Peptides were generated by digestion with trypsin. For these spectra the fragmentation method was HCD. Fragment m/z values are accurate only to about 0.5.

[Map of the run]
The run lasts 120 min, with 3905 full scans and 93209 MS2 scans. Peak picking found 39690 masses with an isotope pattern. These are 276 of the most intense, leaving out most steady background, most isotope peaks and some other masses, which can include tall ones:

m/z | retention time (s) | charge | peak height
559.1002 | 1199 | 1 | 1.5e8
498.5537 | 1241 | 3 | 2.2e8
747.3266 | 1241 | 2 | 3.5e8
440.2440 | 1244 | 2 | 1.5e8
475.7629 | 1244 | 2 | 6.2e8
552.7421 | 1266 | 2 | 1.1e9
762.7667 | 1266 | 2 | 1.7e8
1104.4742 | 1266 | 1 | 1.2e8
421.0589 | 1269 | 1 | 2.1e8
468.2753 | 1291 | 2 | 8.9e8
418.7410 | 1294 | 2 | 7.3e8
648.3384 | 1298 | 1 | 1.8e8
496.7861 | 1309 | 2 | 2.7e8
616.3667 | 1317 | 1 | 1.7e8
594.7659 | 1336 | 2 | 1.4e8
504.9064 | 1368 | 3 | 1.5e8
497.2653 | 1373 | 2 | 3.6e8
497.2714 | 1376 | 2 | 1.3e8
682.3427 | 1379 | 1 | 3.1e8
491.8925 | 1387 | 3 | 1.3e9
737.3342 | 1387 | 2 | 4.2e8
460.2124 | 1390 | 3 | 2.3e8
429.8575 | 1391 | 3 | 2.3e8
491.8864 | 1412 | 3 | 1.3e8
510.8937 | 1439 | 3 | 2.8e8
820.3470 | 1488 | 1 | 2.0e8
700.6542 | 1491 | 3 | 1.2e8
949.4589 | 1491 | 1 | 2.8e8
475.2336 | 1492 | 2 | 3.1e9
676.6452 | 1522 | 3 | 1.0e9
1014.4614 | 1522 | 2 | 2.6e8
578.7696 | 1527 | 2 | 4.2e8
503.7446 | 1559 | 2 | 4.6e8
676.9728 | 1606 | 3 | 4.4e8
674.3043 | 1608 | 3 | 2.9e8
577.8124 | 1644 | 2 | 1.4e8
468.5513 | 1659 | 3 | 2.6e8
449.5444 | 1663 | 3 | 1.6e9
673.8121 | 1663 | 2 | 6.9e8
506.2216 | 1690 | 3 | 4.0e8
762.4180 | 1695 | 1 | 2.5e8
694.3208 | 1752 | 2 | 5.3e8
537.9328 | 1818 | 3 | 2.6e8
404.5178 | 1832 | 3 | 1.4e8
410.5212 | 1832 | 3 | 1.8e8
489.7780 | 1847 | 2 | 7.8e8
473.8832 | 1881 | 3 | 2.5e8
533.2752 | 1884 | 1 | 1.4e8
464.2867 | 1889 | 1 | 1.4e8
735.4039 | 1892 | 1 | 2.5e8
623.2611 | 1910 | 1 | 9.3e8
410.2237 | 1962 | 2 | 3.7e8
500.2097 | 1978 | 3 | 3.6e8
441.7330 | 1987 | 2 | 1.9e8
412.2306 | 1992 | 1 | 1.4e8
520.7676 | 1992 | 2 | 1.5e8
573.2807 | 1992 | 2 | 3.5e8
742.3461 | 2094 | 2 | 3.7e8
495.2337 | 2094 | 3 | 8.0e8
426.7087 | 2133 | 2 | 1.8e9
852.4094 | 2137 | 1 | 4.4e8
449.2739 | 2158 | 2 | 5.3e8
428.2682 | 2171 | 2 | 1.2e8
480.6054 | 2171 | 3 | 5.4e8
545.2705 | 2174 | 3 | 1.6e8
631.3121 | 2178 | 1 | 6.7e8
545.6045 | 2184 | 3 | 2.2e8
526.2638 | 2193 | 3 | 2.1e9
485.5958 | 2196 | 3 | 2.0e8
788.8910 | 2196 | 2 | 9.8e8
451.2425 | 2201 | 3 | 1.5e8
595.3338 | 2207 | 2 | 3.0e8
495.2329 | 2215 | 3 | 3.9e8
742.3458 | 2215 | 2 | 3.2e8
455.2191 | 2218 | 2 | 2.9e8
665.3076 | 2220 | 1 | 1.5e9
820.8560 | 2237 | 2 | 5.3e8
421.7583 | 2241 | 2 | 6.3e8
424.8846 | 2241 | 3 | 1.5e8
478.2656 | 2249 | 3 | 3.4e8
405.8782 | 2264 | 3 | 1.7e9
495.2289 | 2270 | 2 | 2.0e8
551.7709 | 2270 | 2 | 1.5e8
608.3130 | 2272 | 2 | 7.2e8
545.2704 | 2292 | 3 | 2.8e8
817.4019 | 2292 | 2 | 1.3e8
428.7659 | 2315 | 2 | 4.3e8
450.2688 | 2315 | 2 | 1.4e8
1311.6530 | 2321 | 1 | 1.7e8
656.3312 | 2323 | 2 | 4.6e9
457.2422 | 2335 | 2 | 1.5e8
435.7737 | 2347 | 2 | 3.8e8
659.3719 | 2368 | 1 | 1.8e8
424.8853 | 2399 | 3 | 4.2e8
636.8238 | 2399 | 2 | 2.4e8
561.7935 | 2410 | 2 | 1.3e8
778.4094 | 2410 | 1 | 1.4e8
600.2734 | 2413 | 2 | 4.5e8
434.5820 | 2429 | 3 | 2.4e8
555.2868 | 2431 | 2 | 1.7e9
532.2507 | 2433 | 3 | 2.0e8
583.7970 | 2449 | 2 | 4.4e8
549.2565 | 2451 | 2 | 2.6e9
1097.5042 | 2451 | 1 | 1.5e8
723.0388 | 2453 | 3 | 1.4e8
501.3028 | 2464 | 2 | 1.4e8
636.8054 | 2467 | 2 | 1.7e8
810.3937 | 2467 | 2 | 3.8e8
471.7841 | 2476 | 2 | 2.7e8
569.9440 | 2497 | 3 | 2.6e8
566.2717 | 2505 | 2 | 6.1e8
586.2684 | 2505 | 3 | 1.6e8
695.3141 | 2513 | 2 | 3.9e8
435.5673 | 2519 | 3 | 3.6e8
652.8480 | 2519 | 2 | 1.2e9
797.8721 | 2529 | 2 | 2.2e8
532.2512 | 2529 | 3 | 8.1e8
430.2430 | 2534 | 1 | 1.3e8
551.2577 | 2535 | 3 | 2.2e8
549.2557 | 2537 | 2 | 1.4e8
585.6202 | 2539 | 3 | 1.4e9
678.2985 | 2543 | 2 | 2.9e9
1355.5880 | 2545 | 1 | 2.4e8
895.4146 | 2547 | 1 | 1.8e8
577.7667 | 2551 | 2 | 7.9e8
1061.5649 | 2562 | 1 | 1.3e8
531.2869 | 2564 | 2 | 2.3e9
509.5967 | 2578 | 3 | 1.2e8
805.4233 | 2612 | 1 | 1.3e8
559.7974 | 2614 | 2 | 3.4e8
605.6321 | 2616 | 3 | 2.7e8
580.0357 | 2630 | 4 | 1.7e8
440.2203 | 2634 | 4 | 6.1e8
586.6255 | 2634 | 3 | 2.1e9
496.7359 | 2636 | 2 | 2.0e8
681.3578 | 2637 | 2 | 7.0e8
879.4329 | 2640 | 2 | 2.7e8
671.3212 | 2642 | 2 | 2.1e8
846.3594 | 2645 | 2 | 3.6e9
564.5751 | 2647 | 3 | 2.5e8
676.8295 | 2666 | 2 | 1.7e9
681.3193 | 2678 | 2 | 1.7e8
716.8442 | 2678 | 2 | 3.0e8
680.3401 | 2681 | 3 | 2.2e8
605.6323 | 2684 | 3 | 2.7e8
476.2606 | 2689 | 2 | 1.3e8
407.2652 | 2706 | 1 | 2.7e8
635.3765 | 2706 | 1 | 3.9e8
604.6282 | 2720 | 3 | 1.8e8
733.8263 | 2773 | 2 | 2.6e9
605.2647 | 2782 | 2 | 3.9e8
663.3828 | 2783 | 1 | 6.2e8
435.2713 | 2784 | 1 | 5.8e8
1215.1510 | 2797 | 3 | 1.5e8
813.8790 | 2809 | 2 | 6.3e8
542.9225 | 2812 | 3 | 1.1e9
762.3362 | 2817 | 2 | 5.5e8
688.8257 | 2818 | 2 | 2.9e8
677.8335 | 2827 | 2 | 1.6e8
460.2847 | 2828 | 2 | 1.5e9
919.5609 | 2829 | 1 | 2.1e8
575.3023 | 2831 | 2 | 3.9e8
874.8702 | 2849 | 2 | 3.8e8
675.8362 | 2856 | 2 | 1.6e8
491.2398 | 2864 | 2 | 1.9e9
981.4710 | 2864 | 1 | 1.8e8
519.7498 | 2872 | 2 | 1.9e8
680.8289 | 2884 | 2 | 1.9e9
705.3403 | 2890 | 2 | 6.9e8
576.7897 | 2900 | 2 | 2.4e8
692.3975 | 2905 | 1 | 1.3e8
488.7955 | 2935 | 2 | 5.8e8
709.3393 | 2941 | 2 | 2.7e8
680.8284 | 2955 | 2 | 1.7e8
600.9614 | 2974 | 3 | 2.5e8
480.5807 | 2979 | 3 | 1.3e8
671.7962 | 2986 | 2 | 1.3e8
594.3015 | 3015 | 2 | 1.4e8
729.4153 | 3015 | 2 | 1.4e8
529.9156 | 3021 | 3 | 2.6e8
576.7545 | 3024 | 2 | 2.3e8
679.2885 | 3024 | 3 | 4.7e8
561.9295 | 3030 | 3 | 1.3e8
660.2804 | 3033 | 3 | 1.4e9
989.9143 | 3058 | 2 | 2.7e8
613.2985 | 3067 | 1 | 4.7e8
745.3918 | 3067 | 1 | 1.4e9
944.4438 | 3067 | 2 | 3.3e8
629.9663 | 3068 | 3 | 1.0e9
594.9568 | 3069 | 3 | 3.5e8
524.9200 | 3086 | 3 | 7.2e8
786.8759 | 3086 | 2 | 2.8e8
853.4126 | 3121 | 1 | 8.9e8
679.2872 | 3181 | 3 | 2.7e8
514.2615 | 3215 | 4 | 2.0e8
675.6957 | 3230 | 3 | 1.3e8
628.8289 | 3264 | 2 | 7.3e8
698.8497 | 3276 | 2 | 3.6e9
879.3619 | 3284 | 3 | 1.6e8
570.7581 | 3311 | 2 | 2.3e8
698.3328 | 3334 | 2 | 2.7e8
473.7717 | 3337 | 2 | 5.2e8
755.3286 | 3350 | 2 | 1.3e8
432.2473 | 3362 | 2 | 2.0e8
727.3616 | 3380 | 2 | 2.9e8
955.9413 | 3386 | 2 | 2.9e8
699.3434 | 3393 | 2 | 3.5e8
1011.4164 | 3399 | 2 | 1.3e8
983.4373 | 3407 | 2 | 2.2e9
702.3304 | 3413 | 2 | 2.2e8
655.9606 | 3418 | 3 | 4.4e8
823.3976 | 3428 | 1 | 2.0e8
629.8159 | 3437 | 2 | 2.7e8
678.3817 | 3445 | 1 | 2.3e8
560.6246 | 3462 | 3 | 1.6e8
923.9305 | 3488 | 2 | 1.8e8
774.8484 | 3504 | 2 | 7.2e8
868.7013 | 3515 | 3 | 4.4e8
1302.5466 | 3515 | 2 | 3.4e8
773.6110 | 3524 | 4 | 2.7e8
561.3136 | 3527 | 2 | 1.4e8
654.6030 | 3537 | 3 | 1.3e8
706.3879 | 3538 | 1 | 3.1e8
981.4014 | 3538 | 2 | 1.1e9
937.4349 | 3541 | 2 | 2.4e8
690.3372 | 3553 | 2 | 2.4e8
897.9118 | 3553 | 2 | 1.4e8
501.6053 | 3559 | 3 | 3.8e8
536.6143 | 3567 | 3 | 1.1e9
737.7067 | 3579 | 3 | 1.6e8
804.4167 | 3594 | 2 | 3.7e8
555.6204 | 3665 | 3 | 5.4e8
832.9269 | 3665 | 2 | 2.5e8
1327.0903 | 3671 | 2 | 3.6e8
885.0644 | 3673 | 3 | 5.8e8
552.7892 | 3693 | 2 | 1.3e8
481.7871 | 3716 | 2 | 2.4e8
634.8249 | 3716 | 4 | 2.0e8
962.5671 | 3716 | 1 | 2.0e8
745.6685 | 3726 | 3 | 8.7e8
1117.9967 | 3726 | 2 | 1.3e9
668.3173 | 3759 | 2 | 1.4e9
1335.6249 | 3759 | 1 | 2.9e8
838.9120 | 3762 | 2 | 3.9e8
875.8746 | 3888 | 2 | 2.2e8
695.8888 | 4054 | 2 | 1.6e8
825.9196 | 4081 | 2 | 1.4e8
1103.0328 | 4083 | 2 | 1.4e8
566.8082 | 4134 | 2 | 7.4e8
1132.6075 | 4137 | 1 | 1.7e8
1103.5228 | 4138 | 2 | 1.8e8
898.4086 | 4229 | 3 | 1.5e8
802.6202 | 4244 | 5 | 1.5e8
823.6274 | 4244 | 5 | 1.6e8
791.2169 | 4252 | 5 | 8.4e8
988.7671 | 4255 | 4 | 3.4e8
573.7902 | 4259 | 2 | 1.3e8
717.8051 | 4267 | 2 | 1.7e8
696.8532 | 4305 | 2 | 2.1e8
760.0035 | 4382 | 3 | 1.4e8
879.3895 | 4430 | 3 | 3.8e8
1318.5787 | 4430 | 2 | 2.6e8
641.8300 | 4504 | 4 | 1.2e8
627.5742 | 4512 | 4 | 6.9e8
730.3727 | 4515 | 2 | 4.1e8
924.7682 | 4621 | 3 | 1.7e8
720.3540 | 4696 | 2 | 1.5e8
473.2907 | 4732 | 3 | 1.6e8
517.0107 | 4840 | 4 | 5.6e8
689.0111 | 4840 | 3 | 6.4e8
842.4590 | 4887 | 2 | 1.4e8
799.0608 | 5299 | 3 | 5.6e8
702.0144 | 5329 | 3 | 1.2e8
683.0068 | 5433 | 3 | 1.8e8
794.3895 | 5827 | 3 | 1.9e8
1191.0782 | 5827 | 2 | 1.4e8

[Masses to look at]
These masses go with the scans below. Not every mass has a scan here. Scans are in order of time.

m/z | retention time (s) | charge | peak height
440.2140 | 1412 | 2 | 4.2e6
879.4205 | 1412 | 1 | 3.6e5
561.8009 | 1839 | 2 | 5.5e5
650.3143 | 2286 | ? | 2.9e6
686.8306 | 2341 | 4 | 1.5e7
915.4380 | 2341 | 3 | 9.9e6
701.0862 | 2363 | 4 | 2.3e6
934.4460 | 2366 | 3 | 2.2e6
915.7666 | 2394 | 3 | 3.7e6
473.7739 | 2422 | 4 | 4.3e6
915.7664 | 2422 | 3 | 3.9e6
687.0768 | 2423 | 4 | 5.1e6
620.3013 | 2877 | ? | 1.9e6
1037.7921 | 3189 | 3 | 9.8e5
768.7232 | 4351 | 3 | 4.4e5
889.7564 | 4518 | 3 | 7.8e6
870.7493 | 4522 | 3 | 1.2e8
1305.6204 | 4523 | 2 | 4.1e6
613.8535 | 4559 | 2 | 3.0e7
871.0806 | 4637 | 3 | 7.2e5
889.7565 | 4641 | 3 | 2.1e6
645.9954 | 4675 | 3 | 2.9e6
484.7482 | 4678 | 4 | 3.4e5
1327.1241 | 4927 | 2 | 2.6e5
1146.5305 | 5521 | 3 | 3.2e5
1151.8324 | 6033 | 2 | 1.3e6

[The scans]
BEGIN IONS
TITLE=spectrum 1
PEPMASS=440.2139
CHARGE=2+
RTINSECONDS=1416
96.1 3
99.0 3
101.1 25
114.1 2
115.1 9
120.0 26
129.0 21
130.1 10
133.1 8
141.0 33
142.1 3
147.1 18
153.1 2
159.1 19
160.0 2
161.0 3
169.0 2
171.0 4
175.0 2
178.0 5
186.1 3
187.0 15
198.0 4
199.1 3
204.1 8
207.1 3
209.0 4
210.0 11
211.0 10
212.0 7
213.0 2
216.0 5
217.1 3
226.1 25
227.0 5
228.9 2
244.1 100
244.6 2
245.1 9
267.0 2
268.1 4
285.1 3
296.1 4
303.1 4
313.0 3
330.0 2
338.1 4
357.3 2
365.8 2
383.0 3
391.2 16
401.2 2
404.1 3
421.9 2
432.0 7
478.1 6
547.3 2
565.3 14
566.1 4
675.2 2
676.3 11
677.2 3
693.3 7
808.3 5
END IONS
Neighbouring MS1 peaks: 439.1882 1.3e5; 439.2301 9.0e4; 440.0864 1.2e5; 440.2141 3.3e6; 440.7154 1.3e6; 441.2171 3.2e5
ID: ADQSSFPK (confidence 0.99)
Explained peaks: 120.0 -> Imm-F | 129.0 -> y1-H2O | 147.1 -> y1 | 159.1 -> a2 | 169.0 -> b2-H2O | 187.0 -> b2 | 226.1 -> y2-H2O | 244.1 -> y2 | 391.2 -> y3 | 547.3 -> y5-H2O | 565.3 -> y5 | 566.1 -> y5 isotope | 675.2 -> y6-H2O | 676.3 -> y6-NH3 | 677.2 -> y6-NH3 isotope | 693.3 -> y6 | 808.3 -> y7

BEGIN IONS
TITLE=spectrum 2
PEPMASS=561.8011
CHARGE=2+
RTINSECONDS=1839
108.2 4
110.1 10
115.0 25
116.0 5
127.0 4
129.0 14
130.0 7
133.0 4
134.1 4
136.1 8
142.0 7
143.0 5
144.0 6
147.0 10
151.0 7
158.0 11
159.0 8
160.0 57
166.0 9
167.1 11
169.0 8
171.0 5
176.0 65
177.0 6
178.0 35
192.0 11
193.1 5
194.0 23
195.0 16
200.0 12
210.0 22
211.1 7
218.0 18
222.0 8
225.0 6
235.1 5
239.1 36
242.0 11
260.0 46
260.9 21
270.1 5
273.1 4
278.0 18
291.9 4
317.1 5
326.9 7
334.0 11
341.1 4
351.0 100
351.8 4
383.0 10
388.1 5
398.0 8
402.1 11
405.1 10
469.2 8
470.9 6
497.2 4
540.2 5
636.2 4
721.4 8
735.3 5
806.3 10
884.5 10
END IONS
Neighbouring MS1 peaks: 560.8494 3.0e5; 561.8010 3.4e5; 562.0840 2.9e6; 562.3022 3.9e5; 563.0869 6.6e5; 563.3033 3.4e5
ID: THYYAVAVAK (confidence 0.90)
Explained peaks: 110.1 -> Imm-H | 129.0 -> y1-H2O | 136.1 -> Imm-Y | 147.0 -> y1 | 200.0 -> y2-H2O | 218.0 -> y2 | 239.1 -> b2 | 317.1 -> y3 | 388.1 -> y4 | 402.1 -> b3 | 469.2 -> y5-H2O | 636.2 -> b5 | 721.4 -> y7 | 735.3 -> b6 | 806.3 -> b7 | 884.5 -> y8

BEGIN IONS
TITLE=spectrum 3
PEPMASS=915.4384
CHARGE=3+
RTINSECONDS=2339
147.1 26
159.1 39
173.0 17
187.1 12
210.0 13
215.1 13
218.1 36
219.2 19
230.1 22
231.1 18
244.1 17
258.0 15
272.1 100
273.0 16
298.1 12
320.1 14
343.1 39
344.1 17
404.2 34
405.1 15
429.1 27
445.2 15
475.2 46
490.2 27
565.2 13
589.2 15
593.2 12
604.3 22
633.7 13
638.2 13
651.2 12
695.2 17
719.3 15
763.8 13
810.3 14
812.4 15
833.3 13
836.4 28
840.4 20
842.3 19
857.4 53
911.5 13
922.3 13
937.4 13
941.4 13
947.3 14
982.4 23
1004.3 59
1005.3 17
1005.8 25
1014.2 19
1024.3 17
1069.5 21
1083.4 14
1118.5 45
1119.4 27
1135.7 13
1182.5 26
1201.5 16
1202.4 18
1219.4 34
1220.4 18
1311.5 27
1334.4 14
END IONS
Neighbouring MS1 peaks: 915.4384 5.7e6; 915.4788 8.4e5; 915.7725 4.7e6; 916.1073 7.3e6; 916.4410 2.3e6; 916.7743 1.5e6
ID: GDVAFVKHQTVTQNTNGNNDEAWAK (confidence 0.99)
Explained peaks: 147.1 -> y1 | 159.1 -> Imm-W | 173.0 -> b2 | 218.1 -> y2 | 244.1 -> a3 | 272.1 -> b3 | 343.1 -> b4 | 404.2 -> y3 | 475.2 -> y4 | 490.2 -> b5 | 589.2 -> b6 | 604.3 -> y5 | 638.2 -> b18+++ | 719.3 -> y6 | 763.8 -> b14++ | 833.3 -> y7 | 836.4 -> b8-H2O | 947.3 -> y8 | 982.4 -> b9 | 1004.3 -> y9 | 1005.3 -> y9 isotope | 1069.5 -> y19-H2O++ | 1083.4 -> b10 | 1118.5 -> y10 | 1119.4 -> y10 isotope | 1135.7 -> b21++ | 1182.5 -> b11 | 1201.5 -> y21++ or y11-H2O | 1219.4 -> y11 | 1220.4 -> y11 isotope

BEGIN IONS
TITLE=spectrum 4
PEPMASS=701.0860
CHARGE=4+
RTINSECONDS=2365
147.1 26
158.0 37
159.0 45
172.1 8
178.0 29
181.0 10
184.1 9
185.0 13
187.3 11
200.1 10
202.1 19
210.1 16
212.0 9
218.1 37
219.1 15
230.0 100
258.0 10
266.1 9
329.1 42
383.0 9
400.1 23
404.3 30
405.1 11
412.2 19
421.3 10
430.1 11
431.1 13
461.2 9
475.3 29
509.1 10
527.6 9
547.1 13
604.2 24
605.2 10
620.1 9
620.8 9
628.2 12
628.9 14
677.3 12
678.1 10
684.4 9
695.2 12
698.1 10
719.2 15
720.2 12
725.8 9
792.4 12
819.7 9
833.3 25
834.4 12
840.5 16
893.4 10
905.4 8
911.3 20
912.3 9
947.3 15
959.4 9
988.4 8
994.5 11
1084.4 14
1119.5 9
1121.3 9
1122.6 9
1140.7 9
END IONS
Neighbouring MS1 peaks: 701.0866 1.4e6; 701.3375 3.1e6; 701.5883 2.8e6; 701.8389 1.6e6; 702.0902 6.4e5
Against scan 3, this peptide measures about 57.02 Da heavier. The peaks in common include that scan's y1, y2, y3, y4, y5, y6, y7 and y8. Shifted by that mass: that scan's b2 to 230.0, b3 to 329.1, b4 to 400.1, b5 to 547.1.
ID: (+57.02)-GDVAFVKHQTVTQNTNGNNDEAWAK (confidence 0.70)
Explained peaks: 147.1 -> y1 | 159.0 -> Imm-W | 200.1 -> y2-H2O | 202.1 -> a2 | 212.0 -> b2-H2O | 218.1 -> y2 | 230.0 -> b2 | 329.1 -> b3 | 400.1 -> b4 | 404.3 -> y3 | 405.1 -> y3 isotope | 475.3 -> y4 | 547.1 -> b5 | 604.2 -> y5 | 605.2 -> y5 isotope | 628.2 -> b6-H2O | 719.2 -> y6 | 833.3 -> y7 | 834.4 -> y7 isotope | 893.4 -> b8-H2O | 911.3 -> b8 | 912.3 -> b8 isotope | 947.3 -> y8 | 1122.6 -> b10-H2O

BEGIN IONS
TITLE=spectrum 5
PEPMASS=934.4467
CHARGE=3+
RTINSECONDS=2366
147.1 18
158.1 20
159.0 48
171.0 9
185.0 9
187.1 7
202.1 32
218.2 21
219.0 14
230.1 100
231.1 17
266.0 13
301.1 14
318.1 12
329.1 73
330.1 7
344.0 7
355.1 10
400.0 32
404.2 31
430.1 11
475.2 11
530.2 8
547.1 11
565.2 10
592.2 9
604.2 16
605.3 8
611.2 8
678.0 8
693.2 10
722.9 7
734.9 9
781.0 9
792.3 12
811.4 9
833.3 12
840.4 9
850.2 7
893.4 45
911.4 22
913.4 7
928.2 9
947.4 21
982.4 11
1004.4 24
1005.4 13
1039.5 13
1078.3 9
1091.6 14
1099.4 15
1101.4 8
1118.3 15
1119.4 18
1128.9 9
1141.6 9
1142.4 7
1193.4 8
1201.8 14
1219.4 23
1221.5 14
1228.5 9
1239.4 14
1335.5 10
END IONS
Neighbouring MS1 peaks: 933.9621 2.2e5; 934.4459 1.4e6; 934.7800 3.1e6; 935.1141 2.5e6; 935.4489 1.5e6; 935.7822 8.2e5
Compared with scan 3, this peptide measures about 57.02 Da heavier. Shared peaks include scan 3's y3, y4, y5, y7, y8, y9, y10 and y11. Moved by the same mass: that scan's b2 to 230.1, b3 to 329.1, b4 to 400.0, b5 to 547.1, b9 to 1039.5.
ID: (+57.02)-GDVAFVKHQTVTQNTNGNNDEAWAK (confidence 0.70) or GD(+57.02)VAFVKHQTVTQNTNGNNDEAWAK (confidence 0.05)
Explained peaks (top candidate): 147.1 -> y1 | 159.0 -> Imm-W | 202.1 -> a2 | 218.2 -> y2 | 230.1 -> b2 | 301.1 -> a3 | 329.1 -> b3 | 400.0 -> b4 | 404.2 -> y3 | 475.2 -> y4 | 530.2 -> b5-NH3 | 547.1 -> b5 | 604.2 -> y5 | 734.9 -> b13++ | 792.3 -> b14++ | 833.3 -> y7 | 893.4 -> b8-H2O | 911.4 -> b8 | 928.2 -> b17++ | 947.4 -> y8 | 1004.4 -> y9 | 1005.4 -> y9 isotope | 1039.5 -> b9 | 1078.3 -> y19++ | 1099.4 -> b20++ | 1101.4 -> y10-NH3 | 1118.3 -> y10 | 1201.8 -> y21++ | 1219.4 -> y11 | 1221.5 -> b11-H2O

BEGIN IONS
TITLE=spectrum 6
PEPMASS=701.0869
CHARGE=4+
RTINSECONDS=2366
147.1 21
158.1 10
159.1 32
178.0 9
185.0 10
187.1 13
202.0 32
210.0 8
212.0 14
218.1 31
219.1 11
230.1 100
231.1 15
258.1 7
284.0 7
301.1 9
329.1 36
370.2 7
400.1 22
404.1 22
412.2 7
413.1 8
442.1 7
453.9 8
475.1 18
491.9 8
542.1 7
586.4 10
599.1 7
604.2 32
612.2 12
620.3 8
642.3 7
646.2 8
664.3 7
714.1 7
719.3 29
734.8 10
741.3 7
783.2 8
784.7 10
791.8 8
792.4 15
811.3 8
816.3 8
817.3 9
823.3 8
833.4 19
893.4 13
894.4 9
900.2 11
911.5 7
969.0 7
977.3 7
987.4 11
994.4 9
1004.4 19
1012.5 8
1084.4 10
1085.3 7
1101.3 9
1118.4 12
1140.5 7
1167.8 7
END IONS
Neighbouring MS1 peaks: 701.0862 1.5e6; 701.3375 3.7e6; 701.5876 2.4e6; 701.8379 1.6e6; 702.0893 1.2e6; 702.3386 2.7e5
Relative to scan 3, this peptide measures about 57.03 Da heavier. The peaks in common include scan 3's y2, y3, y4, y5, y6, y7, y9 and y10. Shifted by that mass: that scan's b2 to 230.1, b3 to 329.1, b4 to 400.1, b6 to 646.2, b10 to 1140.5.
ID: (+57.02)-GDVAFVKHQTVTQNTNGNNDEAWAK (confidence 0.70)
Explained peaks: 147.1 -> y1 | 159.1 -> Imm-W | 202.0 -> a2 | 212.0 -> b2-H2O | 218.1 -> y2 | 230.1 -> b2 | 301.1 -> a3 | 329.1 -> b3 | 400.1 -> b4 | 404.1 -> y3 | 475.1 -> y4 | 604.2 -> y5 | 620.3 -> b11++ | 646.2 -> b6 | 719.3 -> y6 | 734.8 -> b13++ | 792.4 -> b14++ | 816.3 -> y7-NH3 | 833.4 -> y7 | 893.4 -> b8-H2O | 911.5 -> b8 | 987.4 -> y9-NH3 | 1004.4 -> y9 | 1101.3 -> y10-NH3 | 1118.4 -> y10 | 1140.5 -> b10

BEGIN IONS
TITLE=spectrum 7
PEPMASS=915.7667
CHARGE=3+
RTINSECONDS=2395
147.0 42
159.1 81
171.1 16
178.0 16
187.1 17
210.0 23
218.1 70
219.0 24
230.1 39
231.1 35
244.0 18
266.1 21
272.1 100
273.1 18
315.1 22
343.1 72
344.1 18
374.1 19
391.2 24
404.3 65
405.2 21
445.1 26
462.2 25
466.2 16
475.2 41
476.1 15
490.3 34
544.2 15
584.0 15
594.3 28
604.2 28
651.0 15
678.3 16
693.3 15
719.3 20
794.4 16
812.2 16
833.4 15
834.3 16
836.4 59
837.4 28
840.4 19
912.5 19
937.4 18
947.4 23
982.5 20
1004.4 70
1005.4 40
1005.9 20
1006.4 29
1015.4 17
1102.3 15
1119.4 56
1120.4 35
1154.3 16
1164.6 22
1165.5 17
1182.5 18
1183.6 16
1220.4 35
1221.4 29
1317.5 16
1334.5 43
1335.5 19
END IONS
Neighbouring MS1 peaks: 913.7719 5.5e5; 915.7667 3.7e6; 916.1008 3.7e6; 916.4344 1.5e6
Compared with scan 3, the neutral mass is about 0.98 Da heavier. Recurring here: scan 3's y2, y3, y4, y5, y6, y7, y8 and y9.
ID: GDVAFVKHQTVTQNTN(+0.98)GNNDEAWAK (confidence 0.90)
Explained peaks: 147.0 -> y1 | 159.1 -> Imm-W | 218.1 -> y2 | 244.0 -> a3 | 272.1 -> b3 | 315.1 -> a4 | 343.1 -> b4 | 404.3 -> y3 | 405.2 -> y3 isotope | 462.2 -> a5 | 475.2 -> y4 | 476.1 -> y4 isotope | 490.3 -> b5 | 604.2 -> y5 | 719.3 -> y6 | 833.4 -> y7 | 836.4 -> b8-H2O | 937.4 -> y17-H2O++ | 947.4 -> y8 | 982.5 -> b9 | 1004.4 -> y9 | 1005.4 -> y9 isotope | 1015.4 -> y18++ | 1102.3 -> y10-NH3 | 1119.4 -> y10 | 1120.4 -> y10 isotope | 1164.6 -> b11-H2O | 1182.5 -> b11 | 1183.6 -> b11 isotope | 1220.4 -> y11 | 1221.4 -> y11 isotope | 1317.5 -> y12-NH3 | 1334.5 -> y12 | 1335.5 -> y12 isotope

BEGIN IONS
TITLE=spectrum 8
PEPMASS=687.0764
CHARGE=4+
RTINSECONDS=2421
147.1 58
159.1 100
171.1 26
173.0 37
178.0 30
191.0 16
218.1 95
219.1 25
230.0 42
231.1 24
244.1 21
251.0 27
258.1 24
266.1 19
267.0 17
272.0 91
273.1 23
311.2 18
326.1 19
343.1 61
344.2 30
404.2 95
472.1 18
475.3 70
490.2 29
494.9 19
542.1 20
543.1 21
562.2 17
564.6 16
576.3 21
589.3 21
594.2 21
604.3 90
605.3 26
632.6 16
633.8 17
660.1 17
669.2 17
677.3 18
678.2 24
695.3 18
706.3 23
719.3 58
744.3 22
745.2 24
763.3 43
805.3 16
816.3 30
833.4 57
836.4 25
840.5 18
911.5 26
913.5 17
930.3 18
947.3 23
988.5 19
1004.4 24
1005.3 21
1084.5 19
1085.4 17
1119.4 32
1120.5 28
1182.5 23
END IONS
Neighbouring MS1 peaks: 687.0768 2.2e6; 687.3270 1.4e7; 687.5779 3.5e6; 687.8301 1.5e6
Same neutral mass as scan 7, in a different charge state and at about the same time. Recurring here: that scan's y3, y4, y5, y6, y7, y8, y9 and y10.
ID: GDVAFVKHQTVTQNTN(+0.98)GNNDEAWAK (confidence 0.80) or GDVAFVKHQTVTQNTNGN(+0.98)NDEAWAK (confidence 0.10)
Explained peaks (top candidate): 147.1 -> y1 | 159.1 -> Imm-W | 173.0 -> b2 | 218.1 -> y2 | 244.1 -> a3 | 272.0 -> b3 | 343.1 -> b4 | 404.2 -> y3 | 472.1 -> b5-H2O | 475.3 -> y4 | 490.2 -> b5 | 589.3 -> b6 | 604.3 -> y5 | 605.3 -> y5 isotope | 706.3 -> b13++ | 719.3 -> y6 | 763.3 -> b14++ | 816.3 -> y7-NH3 | 833.4 -> y7 | 836.4 -> b8-H2O | 930.3 -> y8-NH3 | 947.3 -> y8 | 1004.4 -> y9 | 1119.4 -> y10 | 1120.5 -> y10 isotope | 1182.5 -> b11

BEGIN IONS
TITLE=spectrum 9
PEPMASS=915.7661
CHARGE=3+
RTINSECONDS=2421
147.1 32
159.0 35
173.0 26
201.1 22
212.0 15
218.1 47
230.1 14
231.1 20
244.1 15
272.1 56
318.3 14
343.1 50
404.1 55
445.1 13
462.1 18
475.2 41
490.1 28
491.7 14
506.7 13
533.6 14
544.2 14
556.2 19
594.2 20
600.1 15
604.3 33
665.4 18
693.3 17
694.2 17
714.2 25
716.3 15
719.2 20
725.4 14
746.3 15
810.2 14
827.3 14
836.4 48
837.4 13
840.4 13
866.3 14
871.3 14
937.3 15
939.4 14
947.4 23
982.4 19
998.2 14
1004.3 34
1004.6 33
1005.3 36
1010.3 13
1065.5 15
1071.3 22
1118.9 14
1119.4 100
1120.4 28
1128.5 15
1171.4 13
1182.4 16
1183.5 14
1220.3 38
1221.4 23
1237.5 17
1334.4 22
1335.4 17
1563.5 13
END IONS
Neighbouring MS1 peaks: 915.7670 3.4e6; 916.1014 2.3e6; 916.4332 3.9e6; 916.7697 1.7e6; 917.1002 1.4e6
The same precursor as scan 7 and at about the same time. The peaks in common include that scan's y4, y5, y6, y8, y9, y10, y11 and y12.
ID: GDVAFVKHQTVTQNTN(+0.98)GNNDEAWAK (confidence 0.90)
Explained peaks: 147.1 -> y1 | 159.0 -> Imm-W | 173.0 -> b2 | 201.1 -> y2-NH3 | 218.1 -> y2 | 244.1 -> a3 | 272.1 -> b3 | 343.1 -> b4 | 404.1 -> y3 | 475.2 -> y4 | 490.1 -> b5 | 491.7 -> b9++ | 604.3 -> y5 | 719.2 -> y6 | 836.4 -> b8-H2O | 871.3 -> b16++ | 937.3 -> y17-H2O++ | 947.4 -> y8 | 982.4 -> b9 | 1004.3 -> y9 | 1065.5 -> b10-H2O | 1071.3 -> b20++ | 1119.4 -> y10 | 1120.4 -> y10 isotope | 1128.5 -> y20++ | 1171.4 -> b22++ | 1220.3 -> y11 | 1221.4 -> y11 isotope | 1237.5 -> y22++ | 1334.4 -> y12 | 1335.4 -> y12 isotope | 1563.5 -> y14

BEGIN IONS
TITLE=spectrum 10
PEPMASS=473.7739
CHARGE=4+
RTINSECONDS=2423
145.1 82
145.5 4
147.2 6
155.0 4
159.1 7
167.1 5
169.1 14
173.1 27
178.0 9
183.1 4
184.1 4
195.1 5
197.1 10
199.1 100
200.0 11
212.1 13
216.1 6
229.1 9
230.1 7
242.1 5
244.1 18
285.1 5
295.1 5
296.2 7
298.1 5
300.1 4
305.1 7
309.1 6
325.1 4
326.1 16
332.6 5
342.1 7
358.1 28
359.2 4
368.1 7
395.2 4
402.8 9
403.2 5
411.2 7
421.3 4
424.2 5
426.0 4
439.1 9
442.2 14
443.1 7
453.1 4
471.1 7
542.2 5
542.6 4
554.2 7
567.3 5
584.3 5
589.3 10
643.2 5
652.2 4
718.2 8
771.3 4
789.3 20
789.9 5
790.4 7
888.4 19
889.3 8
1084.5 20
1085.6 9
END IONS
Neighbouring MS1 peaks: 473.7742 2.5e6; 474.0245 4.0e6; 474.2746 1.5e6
ID: LKPNNLKPVVAEFHGTK (confidence 0.99)
Explained peaks: 147.2 -> y1 | 242.1 -> b2 | 295.1 -> y5++ | 305.1 -> y3 | 395.2 -> y7++ | 424.2 -> y4-H2O | 442.2 -> y4 | 567.3 -> b5 | 589.3 -> y5 | 718.2 -> y6 | 789.3 -> y7 | 888.4 -> y8 | 889.3 -> y8 isotope | 1084.5 -> y10 | 1085.6 -> y10 isotope

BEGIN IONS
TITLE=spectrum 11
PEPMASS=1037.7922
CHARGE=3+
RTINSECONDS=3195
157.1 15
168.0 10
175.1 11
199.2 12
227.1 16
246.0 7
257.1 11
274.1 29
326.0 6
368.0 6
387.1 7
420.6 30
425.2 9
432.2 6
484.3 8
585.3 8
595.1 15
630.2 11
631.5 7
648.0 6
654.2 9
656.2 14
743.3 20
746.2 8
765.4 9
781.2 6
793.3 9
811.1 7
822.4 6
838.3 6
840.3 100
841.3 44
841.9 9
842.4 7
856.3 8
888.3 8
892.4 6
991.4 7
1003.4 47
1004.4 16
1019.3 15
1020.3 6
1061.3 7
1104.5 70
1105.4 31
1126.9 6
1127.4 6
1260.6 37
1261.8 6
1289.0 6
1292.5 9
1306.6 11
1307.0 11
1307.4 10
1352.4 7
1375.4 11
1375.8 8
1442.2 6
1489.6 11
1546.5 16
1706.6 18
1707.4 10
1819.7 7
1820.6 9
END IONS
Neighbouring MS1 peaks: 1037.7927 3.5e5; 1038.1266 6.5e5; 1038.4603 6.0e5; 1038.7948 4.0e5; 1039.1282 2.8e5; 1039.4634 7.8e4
ID: IC(+57.02)PEPTSSEQYLC(+57.02)GNDGVTYPSAC(+57.02)HLR (confidence 0.99)
Explained peaks: 157.1 -> y1-H2O | 175.1 -> y1 | 246.0 -> a2 | 274.1 -> b2 | 420.6 -> y7++ | 425.2 -> y3 | 585.3 -> y4 | 656.2 -> y5 | 743.3 -> y6 | 822.4 -> y7-H2O | 840.3 -> y7 | 841.3 -> y7 isotope | 1003.4 -> y8 | 1104.5 -> y9 | 1105.4 -> y9 isotope | 1127.4 -> b20-H2O++ | 1260.6 -> y11 | 1292.5 -> b11 | 1306.6 -> y23++ | 1375.4 -> y12 | 1489.6 -> y13 | 1706.6 -> y15 | 1707.4 -> y15 isotope | 1819.7 -> y16 | 1820.6 -> y16 isotope

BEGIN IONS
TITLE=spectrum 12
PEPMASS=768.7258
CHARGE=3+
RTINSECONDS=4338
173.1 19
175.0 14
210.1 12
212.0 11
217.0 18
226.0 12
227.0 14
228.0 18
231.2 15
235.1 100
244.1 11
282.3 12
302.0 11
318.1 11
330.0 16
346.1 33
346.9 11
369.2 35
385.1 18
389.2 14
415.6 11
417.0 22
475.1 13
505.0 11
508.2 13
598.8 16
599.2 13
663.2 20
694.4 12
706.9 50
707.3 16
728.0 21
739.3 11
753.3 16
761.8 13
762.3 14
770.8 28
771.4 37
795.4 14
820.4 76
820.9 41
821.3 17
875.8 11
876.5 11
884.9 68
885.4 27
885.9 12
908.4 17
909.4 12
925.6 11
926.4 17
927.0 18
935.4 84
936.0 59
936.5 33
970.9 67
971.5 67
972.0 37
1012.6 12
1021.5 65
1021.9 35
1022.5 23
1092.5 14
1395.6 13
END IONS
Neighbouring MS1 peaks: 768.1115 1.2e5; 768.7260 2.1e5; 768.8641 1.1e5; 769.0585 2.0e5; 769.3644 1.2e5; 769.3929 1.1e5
ID: DFTATEVQSESALLTWRPPR (confidence 0.99)
Explained peaks: 175.0 -> y1 | 235.1 -> a2 | 346.1 -> b3-H2O | 369.2 -> y3 | 599.2 -> y10++ | 663.2 -> y11++ | 694.4 -> y5-NH3 | 706.9 -> y12++ | 771.4 -> y13++ | 795.4 -> y6-NH3 | 820.4 -> y14++ | 884.9 -> y15++ | 925.6 -> y7 | 935.4 -> y16++ | 970.9 -> y17++ | 1012.6 -> y18-H2O++ | 1021.5 -> y18++

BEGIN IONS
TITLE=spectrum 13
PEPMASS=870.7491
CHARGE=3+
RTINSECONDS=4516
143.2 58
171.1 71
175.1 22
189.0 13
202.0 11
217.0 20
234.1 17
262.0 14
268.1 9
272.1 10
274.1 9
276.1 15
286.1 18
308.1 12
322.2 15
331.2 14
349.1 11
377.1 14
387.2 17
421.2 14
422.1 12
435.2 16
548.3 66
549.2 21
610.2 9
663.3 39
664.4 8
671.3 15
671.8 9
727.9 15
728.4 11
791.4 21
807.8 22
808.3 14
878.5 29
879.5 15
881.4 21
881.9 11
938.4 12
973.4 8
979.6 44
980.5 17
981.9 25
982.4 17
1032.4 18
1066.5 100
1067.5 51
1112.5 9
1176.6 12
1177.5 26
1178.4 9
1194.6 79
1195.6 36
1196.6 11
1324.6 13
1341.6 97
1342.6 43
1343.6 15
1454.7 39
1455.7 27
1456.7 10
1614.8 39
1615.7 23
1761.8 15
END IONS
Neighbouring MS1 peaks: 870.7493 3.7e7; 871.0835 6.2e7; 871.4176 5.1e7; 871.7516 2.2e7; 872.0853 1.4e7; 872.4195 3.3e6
ID: AVTDC(+57.02)TSNFC(+57.02)LFQSTSKDLLFR (confidence 0.99)
Explained peaks: 143.2 -> a2 | 171.1 -> b2 | 175.1 -> y1 | 272.1 -> b3 | 322.2 -> y2 | 387.2 -> b4 | 435.2 -> y3 | 548.3 -> y4 | 549.2 -> y4 isotope | 663.3 -> y5 | 664.4 -> y5 isotope | 671.3 -> y11++ | 727.9 -> y12++ | 791.4 -> y6 | 878.5 -> y7 | 879.5 -> y7 isotope | 881.4 -> y14++ | 938.4 -> y15++ | 973.4 -> y16-NH3++ or y16-H2O++ | 979.6 -> y8 | 980.5 -> y8 isotope | 981.9 -> y16++ | 1032.4 -> y17++ or b18++ | 1066.5 -> y9 | 1067.5 -> y9 isotope | 1112.5 -> y18++ | 1176.6 -> y10-H2O | 1177.5 -> y10-NH3 | 1178.4 -> y10-NH3 isotope | 1194.6 -> y10 | 1195.6 -> y10 isotope | 1324.6 -> y11-NH3 | 1341.6 -> y11 | 1342.6 -> y11 isotope | 1454.7 -> y12 | 1455.7 -> y12 isotope | 1614.8 -> y13 | 1615.7 -> y13 isotope | 1761.8 -> y14

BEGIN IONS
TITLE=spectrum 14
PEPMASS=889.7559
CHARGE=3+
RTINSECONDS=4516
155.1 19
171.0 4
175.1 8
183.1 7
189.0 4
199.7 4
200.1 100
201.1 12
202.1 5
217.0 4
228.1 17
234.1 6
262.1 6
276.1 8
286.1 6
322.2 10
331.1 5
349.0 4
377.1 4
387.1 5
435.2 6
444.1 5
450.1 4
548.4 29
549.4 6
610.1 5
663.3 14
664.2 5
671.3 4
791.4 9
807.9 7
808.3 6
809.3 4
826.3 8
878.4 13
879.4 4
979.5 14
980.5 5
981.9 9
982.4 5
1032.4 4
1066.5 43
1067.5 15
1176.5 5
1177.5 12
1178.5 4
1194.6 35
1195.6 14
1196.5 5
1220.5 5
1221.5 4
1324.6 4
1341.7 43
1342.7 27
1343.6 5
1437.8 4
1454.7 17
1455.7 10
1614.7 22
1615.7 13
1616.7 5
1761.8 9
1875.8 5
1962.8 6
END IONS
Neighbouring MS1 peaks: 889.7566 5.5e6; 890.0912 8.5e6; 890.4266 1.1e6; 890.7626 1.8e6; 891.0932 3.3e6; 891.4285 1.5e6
Compared with scan 13, the neutral mass is about 57.02 Da heavier. Shared peaks include that scan's y9, y10, y11, y11++, y12, y13, y14 and y16++. Shifted by that mass: scan 13's b2 to 228.1, b4 to 444.1.
ID: (+57.02)-AVTDC(+57.02)TSNFC(+57.02)LFQSTSKDLLFR (confidence 0.60)
Explained peaks: 175.1 -> y1 | 200.1 -> a2 | 228.1 -> b2 | 322.2 -> y2 | 435.2 -> y3 | 444.1 -> b4 | 548.4 -> y4 | 549.4 -> y4 isotope | 663.3 -> y5 | 664.2 -> y5 isotope | 671.3 -> y11++ | 791.4 -> y6 | 807.9 -> y13++ | 878.4 -> y7 | 879.4 -> y7 isotope | 979.5 -> y8 | 980.5 -> y8 isotope | 981.9 -> y16++ | 1032.4 -> y17++ | 1066.5 -> y9 | 1067.5 -> y9 isotope | 1176.5 -> y10-H2O | 1177.5 -> y10-NH3 | 1178.5 -> y10-NH3 isotope | 1194.6 -> y10 | 1195.6 -> y10 isotope | 1220.5 -> y20++ | 1324.6 -> y11-NH3 | 1341.7 -> y11 | 1342.7 -> y11 isotope | 1437.8 -> y12-NH3 | 1454.7 -> y12 | 1455.7 -> y12 isotope | 1614.7 -> y13 | 1615.7 -> y13 isotope | 1761.8 -> y14 | 1875.8 -> y15 | 1962.8 -> y16

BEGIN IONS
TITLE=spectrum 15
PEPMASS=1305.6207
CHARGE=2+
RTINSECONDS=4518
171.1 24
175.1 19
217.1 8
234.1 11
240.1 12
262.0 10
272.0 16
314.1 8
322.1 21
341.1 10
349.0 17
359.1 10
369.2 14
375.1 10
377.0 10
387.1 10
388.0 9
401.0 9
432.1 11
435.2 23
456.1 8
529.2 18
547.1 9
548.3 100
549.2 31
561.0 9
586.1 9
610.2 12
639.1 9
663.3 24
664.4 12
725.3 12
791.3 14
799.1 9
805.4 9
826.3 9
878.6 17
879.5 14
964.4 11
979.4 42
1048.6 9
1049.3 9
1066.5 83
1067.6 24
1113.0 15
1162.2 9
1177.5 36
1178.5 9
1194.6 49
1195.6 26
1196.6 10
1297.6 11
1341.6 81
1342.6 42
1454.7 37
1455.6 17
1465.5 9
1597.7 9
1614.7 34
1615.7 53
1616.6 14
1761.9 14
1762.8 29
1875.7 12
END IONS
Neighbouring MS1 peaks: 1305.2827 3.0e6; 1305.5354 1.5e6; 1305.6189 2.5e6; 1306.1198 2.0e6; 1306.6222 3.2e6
Same neutral mass as scan 13, at another charge and at about the same time. Recurring here: that scan's y8, y9, y10, y11, y12, y13, y14 and y18++.
ID: AVTDC(+57.02)TSNFC(+57.02)LFQSTSKDLLFR (confidence 0.99)
Explained peaks: 171.1 -> b2 | 175.1 -> y1 | 272.0 -> b3 | 322.1 -> y2 | 359.1 -> a4 | 369.2 -> b4-H2O | 387.1 -> b4 | 435.2 -> y3 | 529.2 -> b5-H2O | 547.1 -> b5 | 548.3 -> y4 | 549.2 -> y4 isotope | 663.3 -> y5 | 664.4 -> y5 isotope | 791.3 -> y6 | 878.6 -> y7 | 979.4 -> y8 | 1048.6 -> y9-H2O | 1066.5 -> y9 | 1067.6 -> y9 isotope | 1113.0 -> y18++ | 1177.5 -> y10-NH3 | 1178.5 -> y10-NH3 isotope | 1194.6 -> y10 | 1195.6 -> y10 isotope | 1341.6 -> y11 | 1342.6 -> y11 isotope | 1454.7 -> y12 | 1455.6 -> y12 isotope | 1597.7 -> y13-NH3 | 1614.7 -> y13 | 1761.9 -> y14 | 1875.7 -> y15

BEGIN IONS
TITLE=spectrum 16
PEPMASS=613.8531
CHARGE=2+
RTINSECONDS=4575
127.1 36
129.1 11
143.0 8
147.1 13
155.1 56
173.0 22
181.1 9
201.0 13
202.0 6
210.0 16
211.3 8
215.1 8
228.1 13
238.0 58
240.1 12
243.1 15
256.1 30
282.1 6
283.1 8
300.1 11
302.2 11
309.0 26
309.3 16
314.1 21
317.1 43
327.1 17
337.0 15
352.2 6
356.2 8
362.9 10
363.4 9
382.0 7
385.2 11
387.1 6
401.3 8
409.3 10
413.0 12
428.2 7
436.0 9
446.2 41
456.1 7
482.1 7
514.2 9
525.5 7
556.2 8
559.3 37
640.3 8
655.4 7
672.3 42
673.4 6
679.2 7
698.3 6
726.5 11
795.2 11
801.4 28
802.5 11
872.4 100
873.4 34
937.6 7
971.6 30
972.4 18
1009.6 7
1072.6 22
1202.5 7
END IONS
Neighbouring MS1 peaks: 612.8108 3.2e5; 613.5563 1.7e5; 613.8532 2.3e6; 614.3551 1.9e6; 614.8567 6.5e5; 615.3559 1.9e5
ID: GPTVAEILEGLK (confidence 0.99)
Explained peaks: 127.1 -> a2 | 129.1 -> y1-H2O | 147.1 -> y1 | 155.1 -> b2 | 228.1 -> a3 | 238.0 -> b3-H2O | 243.1 -> y2-NH3 | 256.1 -> b3 | 300.1 -> y3-NH3 | 317.1 -> y3 | 327.1 -> a4 | 337.0 -> b4-H2O or y6++ | 401.3 -> y7++ | 428.2 -> y4-H2O | 446.2 -> y4 | 559.3 -> y5 | 640.3 -> a7 | 655.4 -> y6-NH3 | 672.3 -> y6 | 673.4 -> y6 isotope | 801.4 -> y7 | 802.5 -> y7 isotope | 872.4 -> y8 | 873.4 -> y8 isotope | 971.6 -> y9 | 1072.6 -> y10

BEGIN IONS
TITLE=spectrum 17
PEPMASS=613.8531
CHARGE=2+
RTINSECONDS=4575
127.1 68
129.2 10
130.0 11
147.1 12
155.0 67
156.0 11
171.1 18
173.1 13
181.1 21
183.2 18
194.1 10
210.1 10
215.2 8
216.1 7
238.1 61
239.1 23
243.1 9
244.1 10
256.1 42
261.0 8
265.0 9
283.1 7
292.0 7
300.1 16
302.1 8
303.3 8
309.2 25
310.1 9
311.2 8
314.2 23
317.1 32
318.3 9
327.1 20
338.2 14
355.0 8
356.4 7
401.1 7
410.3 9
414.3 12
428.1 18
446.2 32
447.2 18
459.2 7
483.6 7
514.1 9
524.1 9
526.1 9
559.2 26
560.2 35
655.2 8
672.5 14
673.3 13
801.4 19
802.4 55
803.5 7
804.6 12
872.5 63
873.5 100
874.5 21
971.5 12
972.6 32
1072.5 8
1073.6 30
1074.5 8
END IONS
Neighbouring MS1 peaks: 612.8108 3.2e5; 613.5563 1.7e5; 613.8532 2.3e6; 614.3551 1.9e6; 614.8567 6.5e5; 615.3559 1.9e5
Same precursor as scan 16 and at about the same time. The peaks in common include scan 16's y3, y4, y5, y7, y7++, y8, y9 and y10.
ID: GPTVAEILEGLK (confidence 0.99)
Explained peaks: 127.1 -> a2 | 130.0 -> y1-NH3 | 147.1 -> y1 | 155.0 -> b2 | 238.1 -> b3-H2O | 243.1 -> y2-NH3 | 256.1 -> b3 | 300.1 -> y3-NH3 | 317.1 -> y3 | 327.1 -> a4 | 355.0 -> b4 | 401.1 -> y7++ | 446.2 -> y4 | 559.2 -> y5 | 801.4 -> y7 | 872.5 -> y8 | 971.5 -> y9 | 1072.5 -> y10

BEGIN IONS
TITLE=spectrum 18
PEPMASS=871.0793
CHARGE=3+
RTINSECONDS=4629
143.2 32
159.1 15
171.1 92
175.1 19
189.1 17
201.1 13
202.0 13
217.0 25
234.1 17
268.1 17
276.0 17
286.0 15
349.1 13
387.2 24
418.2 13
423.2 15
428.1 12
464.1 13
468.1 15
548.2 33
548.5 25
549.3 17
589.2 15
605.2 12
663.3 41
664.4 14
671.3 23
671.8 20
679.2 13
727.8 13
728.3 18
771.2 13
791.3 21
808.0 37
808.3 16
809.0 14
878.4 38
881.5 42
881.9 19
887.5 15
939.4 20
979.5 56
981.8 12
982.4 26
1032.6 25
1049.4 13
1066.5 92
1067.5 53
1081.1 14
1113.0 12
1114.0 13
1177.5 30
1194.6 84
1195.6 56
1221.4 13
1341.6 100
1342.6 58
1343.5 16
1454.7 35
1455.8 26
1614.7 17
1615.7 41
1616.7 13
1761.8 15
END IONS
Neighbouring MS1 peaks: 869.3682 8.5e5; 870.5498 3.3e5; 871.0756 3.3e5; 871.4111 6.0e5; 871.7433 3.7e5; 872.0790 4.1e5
Compared with scan 15, this peptide measures about 0.99 Da heavier. The peaks in common include that scan's y8, y9, y10, y11, y12, y13, y14 and y18++.
ID: AVTDC(+57.02)TSN(+0.98)FC(+57.02)LFQSTSKDLLFR (confidence 0.75) or AVTDC(+57.02)TSNFC(+57.02)LFQ(+0.98)STSKDLLFR (confidence 0.15)
Explained peaks (top candidate): 143.2 -> a2 | 171.1 -> b2 | 175.1 -> y1 | 387.2 -> b4 | 418.2 -> y3-NH3 | 548.2 -> y4 | 663.3 -> y5 | 664.4 -> y5 isotope | 671.3 -> y11++ | 728.3 -> y12++ | 791.3 -> y6 | 808.0 -> y13++ | 878.4 -> y7 | 881.5 -> y14++ | 939.4 -> y15++ | 979.5 -> y8 | 982.4 -> y16++ | 1032.6 -> b18++ | 1049.4 -> y9-NH3 | 1066.5 -> y9 | 1067.5 -> y9 isotope | 1113.0 -> y18++ | 1177.5 -> y10-NH3 | 1194.6 -> y10 | 1195.6 -> y10 isotope | 1221.4 -> y20++ | 1341.6 -> y11 | 1342.6 -> y11 isotope | 1454.7 -> y12 | 1455.8 -> y12 isotope | 1614.7 -> y13 | 1761.8 -> y14

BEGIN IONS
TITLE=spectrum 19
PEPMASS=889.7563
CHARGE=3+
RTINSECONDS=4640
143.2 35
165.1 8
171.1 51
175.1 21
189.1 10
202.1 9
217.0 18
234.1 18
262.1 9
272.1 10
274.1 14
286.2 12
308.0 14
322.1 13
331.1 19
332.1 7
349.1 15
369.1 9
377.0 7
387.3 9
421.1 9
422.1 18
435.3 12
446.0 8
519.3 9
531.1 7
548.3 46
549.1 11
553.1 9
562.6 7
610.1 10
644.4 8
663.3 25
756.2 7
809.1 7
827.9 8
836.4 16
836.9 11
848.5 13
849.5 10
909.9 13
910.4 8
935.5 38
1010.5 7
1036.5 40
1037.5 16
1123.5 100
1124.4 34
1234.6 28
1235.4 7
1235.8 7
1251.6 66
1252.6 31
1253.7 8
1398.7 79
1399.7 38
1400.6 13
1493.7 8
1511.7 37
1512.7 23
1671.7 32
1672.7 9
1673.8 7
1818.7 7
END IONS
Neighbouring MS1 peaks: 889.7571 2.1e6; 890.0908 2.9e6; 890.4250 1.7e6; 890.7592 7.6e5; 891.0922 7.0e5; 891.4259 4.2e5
Against scan 15, this peptide measures about 57.02 Da heavier. Recurring here: scan 15's b2, b3, y1, y2, y3, y4 and y5. Shifted by that mass: scan 15's y6 to 848.5, y7 to 935.5, y8 to 1036.5, y9 to 1123.5, y10 to 1251.6.
ID: AVTDC(+57.02)TSNFC(+57.02)LFQSTSK(+57.02)DLLFR (confidence 0.85) or AVTDC(+57.02)TSNFC(+57.02)LFQSTSKD(+57.02)LLFR (confidence 0.05)
Explained peaks (top candidate): 143.2 -> a2 | 171.1 -> b2 | 175.1 -> y1 | 272.1 -> b3 | 274.1 -> b5++ | 322.1 -> y2 | 369.1 -> b4-H2O | 435.3 -> y3 | 519.3 -> y8++ or a5 | 531.1 -> y4-NH3 | 548.3 -> y4 | 549.1 -> y4 isotope | 562.6 -> y9++ | 663.3 -> y5 | 756.2 -> y12++ | 836.4 -> y13++ | 848.5 -> y6 | 909.9 -> y14++ | 935.5 -> y7 | 1010.5 -> y16++ | 1036.5 -> y8 | 1037.5 -> y8 isotope | 1123.5 -> y9 | 1124.4 -> y9 isotope | 1234.6 -> y10-NH3 | 1251.6 -> y10 | 1252.6 -> y10 isotope | 1398.7 -> y11 | 1399.7 -> y11 isotope | 1493.7 -> y12-H2O | 1511.7 -> y12 | 1512.7 -> y12 isotope | 1671.7 -> y13 | 1672.7 -> y13 isotope | 1818.7 -> y14

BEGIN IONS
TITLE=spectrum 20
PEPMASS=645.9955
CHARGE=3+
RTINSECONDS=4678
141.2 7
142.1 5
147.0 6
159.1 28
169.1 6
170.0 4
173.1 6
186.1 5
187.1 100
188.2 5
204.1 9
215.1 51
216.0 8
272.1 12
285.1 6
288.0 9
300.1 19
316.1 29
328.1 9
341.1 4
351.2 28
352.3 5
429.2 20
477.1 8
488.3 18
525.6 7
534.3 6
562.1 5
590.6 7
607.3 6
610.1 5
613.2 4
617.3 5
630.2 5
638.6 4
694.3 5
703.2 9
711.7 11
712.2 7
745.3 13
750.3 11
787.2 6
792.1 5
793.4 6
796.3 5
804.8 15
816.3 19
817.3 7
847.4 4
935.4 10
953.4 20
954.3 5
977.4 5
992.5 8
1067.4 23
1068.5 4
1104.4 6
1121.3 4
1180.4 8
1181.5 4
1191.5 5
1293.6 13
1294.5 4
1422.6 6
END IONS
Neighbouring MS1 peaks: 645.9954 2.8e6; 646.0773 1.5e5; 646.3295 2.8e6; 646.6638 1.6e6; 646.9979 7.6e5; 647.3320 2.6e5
ID: DVIWELLNHAQEHFGK (confidence 0.99)
Explained peaks: 147.0 -> y1 | 159.1 -> Imm-W | 186.1 -> y2-H2O | 187.1 -> a2 | 204.1 -> y2 | 215.1 -> b2 | 300.1 -> a3 | 328.1 -> b3 | 351.2 -> y3 | 352.3 -> y3 isotope | 477.1 -> y8++ | 488.3 -> y4 | 534.3 -> y9++ | 617.3 -> y5 | 703.2 -> y12-NH3++ or y12-H2O++ | 711.7 -> y12++ | 745.3 -> y6 | 793.4 -> b13++ | 804.8 -> y13++ | 816.3 -> y7 | 817.3 -> y7 isotope | 935.4 -> y8-H2O | 953.4 -> y8 | 954.3 -> y8 isotope | 1067.4 -> y9 | 1068.5 -> y9 isotope | 1180.4 -> y10 | 1181.5 -> y10 isotope | 1191.5 -> b10 | 1293.6 -> y11 | 1294.5 -> y11 isotope | 1422.6 -> y12

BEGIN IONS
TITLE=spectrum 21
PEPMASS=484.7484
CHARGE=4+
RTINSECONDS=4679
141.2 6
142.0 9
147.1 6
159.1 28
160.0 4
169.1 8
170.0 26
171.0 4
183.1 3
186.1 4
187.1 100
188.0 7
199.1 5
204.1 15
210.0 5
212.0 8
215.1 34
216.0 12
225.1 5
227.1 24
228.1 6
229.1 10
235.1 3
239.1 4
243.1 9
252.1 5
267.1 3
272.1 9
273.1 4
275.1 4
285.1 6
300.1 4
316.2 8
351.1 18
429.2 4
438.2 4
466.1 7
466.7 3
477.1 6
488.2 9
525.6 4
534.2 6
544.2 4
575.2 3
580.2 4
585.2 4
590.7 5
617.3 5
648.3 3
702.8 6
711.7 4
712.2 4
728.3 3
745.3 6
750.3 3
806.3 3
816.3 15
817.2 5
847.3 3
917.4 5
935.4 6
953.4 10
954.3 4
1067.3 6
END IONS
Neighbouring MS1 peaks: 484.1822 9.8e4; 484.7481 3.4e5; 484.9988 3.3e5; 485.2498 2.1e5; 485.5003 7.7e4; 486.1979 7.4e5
Same neutral mass as scan 20, at another charge and at about the same time. Recurring here: that scan's y4, y5, y6, y7, y8, y8++, y9++ and y12++.
ID: DVIWELLNHAQEHFGK (confidence 0.99)
Explained peaks: 147.1 -> y1 | 159.1 -> Imm-W | 186.1 -> y2-H2O | 187.1 -> a2 | 204.1 -> y2 | 215.1 -> b2 | 300.1 -> a3 | 351.1 -> y3 | 477.1 -> y8++ | 488.2 -> y4 | 534.2 -> y9++ | 590.7 -> y10++ | 617.3 -> y5 | 711.7 -> y12++ | 745.3 -> y6 | 816.3 -> y7 | 817.2 -> y7 isotope | 953.4 -> y8 | 954.3 -> y8 isotope

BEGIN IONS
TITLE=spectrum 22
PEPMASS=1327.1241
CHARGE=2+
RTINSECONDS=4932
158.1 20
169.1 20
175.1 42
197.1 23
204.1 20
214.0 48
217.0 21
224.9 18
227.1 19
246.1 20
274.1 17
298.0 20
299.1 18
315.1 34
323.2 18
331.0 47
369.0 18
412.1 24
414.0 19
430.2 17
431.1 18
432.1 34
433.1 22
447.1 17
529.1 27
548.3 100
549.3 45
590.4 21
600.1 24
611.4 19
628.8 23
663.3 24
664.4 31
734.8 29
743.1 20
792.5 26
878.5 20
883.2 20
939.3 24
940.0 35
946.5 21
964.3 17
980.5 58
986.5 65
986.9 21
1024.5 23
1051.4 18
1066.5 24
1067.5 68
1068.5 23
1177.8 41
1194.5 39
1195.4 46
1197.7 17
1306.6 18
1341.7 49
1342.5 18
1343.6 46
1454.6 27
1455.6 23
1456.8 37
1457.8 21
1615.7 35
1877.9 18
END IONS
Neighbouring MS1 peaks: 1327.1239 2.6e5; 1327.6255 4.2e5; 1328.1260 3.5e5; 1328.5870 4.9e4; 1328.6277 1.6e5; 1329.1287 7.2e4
Compared with scan 19, this peptide measures about 14.01 Da lighter. Recurring here: that scan's y1, y4 and y5.
ID: (+43.01)-AVTDC(+57.02)TSNFC(+57.02)LFQSTSKDLLFR (confidence 0.85)
Explained peaks: 175.1 -> y1 | 214.0 -> b2 | 315.1 -> b3 | 412.1 -> b4-H2O | 430.2 -> b4 | 548.3 -> y4 | 549.3 -> y4 isotope | 663.3 -> y5 | 878.5 -> y7 | 1066.5 -> y9 | 1194.5 -> y10 | 1341.7 -> y11 | 1342.5 -> y11 isotope | 1454.6 -> y12 | 1455.6 -> y12 isotope

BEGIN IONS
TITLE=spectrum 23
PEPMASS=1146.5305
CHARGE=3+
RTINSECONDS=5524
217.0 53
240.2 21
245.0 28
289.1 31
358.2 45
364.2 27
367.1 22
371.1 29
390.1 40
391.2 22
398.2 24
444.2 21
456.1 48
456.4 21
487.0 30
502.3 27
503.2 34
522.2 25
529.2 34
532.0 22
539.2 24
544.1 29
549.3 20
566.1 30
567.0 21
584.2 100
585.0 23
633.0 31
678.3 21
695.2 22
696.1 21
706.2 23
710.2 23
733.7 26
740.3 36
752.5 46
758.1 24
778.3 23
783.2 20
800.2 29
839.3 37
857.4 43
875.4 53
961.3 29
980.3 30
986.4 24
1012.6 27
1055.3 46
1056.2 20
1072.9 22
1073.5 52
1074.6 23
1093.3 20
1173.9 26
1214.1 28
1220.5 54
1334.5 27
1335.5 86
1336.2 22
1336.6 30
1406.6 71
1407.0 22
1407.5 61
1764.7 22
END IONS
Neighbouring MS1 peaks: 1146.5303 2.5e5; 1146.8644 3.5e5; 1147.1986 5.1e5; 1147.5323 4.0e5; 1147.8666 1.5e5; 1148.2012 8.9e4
ID: EGSLC(+57.02)QTVSEPEDNQPFLADFSSFSYLELK (confidence 0.90)
Explained peaks: 371.1 -> y3-H2O | 502.3 -> y4 | 529.2 -> b5-H2O | 752.5 -> y6 | 857.4 -> b8-H2O | 875.4 -> b8 | 986.4 -> y8 | 1073.5 -> y9 | 1074.6 -> y9 isotope | 1173.9 -> y20++ or b21-H2O++ | 1220.5 -> y10 | 1334.5 -> b24-H2O++ | 1335.5 -> y11 | 1406.6 -> y12

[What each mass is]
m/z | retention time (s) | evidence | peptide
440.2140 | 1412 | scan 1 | ADQSSFPK
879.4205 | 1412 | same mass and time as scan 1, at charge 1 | ADQSSFPK
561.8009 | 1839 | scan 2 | THYYAVAVAK
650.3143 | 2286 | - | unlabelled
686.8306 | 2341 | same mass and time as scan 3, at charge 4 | GDVAFVKHQTVTQNTNGNNDEAWAK
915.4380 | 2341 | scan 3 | GDVAFVKHQTVTQNTNGNNDEAWAK
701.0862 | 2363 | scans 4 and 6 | (+57.02)-GDVAFVKHQTVTQNTNGNNDEAWAK (uncertain)
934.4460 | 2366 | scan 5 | (+57.02)-GDVAFVKHQTVTQNTNGNNDEAWAK (uncertain)
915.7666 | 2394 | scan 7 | GDVAFVKHQTVTQNTN(+0.98)GNNDEAWAK
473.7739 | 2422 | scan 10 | LKPNNLKPVVAEFHGTK
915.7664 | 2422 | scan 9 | GDVAFVKHQTVTQNTN(+0.98)GNNDEAWAK
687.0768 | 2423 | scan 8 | GDVAFVKHQTVTQNTN(+0.98)GNNDEAWAK (site uncertain)
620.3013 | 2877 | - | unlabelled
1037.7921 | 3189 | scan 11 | IC(+57.02)PEPTSSEQYLC(+57.02)GNDGVTYPSAC(+57.02)HLR
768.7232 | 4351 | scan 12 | DFTATEVQSESALLTWRPPR
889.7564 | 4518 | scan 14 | (+57.02)-AVTDC(+57.02)TSNFC(+57.02)LFQSTSKDLLFR (uncertain)
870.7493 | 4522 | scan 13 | AVTDC(+57.02)TSNFC(+57.02)LFQSTSKDLLFR
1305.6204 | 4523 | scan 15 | AVTDC(+57.02)TSNFC(+57.02)LFQSTSKDLLFR
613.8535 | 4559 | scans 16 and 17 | GPTVAEILEGLK
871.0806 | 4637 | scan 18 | AVTDC(+57.02)TSN(+0.98)FC(+57.02)LFQSTSKDLLFR (site uncertain)
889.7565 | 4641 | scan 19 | AVTDC(+57.02)TSNFC(+57.02)LFQSTSK(+57.02)DLLFR (site uncertain)
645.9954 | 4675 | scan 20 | DVIWELLNHAQEHFGK
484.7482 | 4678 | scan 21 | DVIWELLNHAQEHFGK
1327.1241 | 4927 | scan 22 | (+43.01)-AVTDC(+57.02)TSNFC(+57.02)LFQSTSKDLLFR
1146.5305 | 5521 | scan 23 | EGSLC(+57.02)QTVSEPEDNQPFLADFSSFSYLELK
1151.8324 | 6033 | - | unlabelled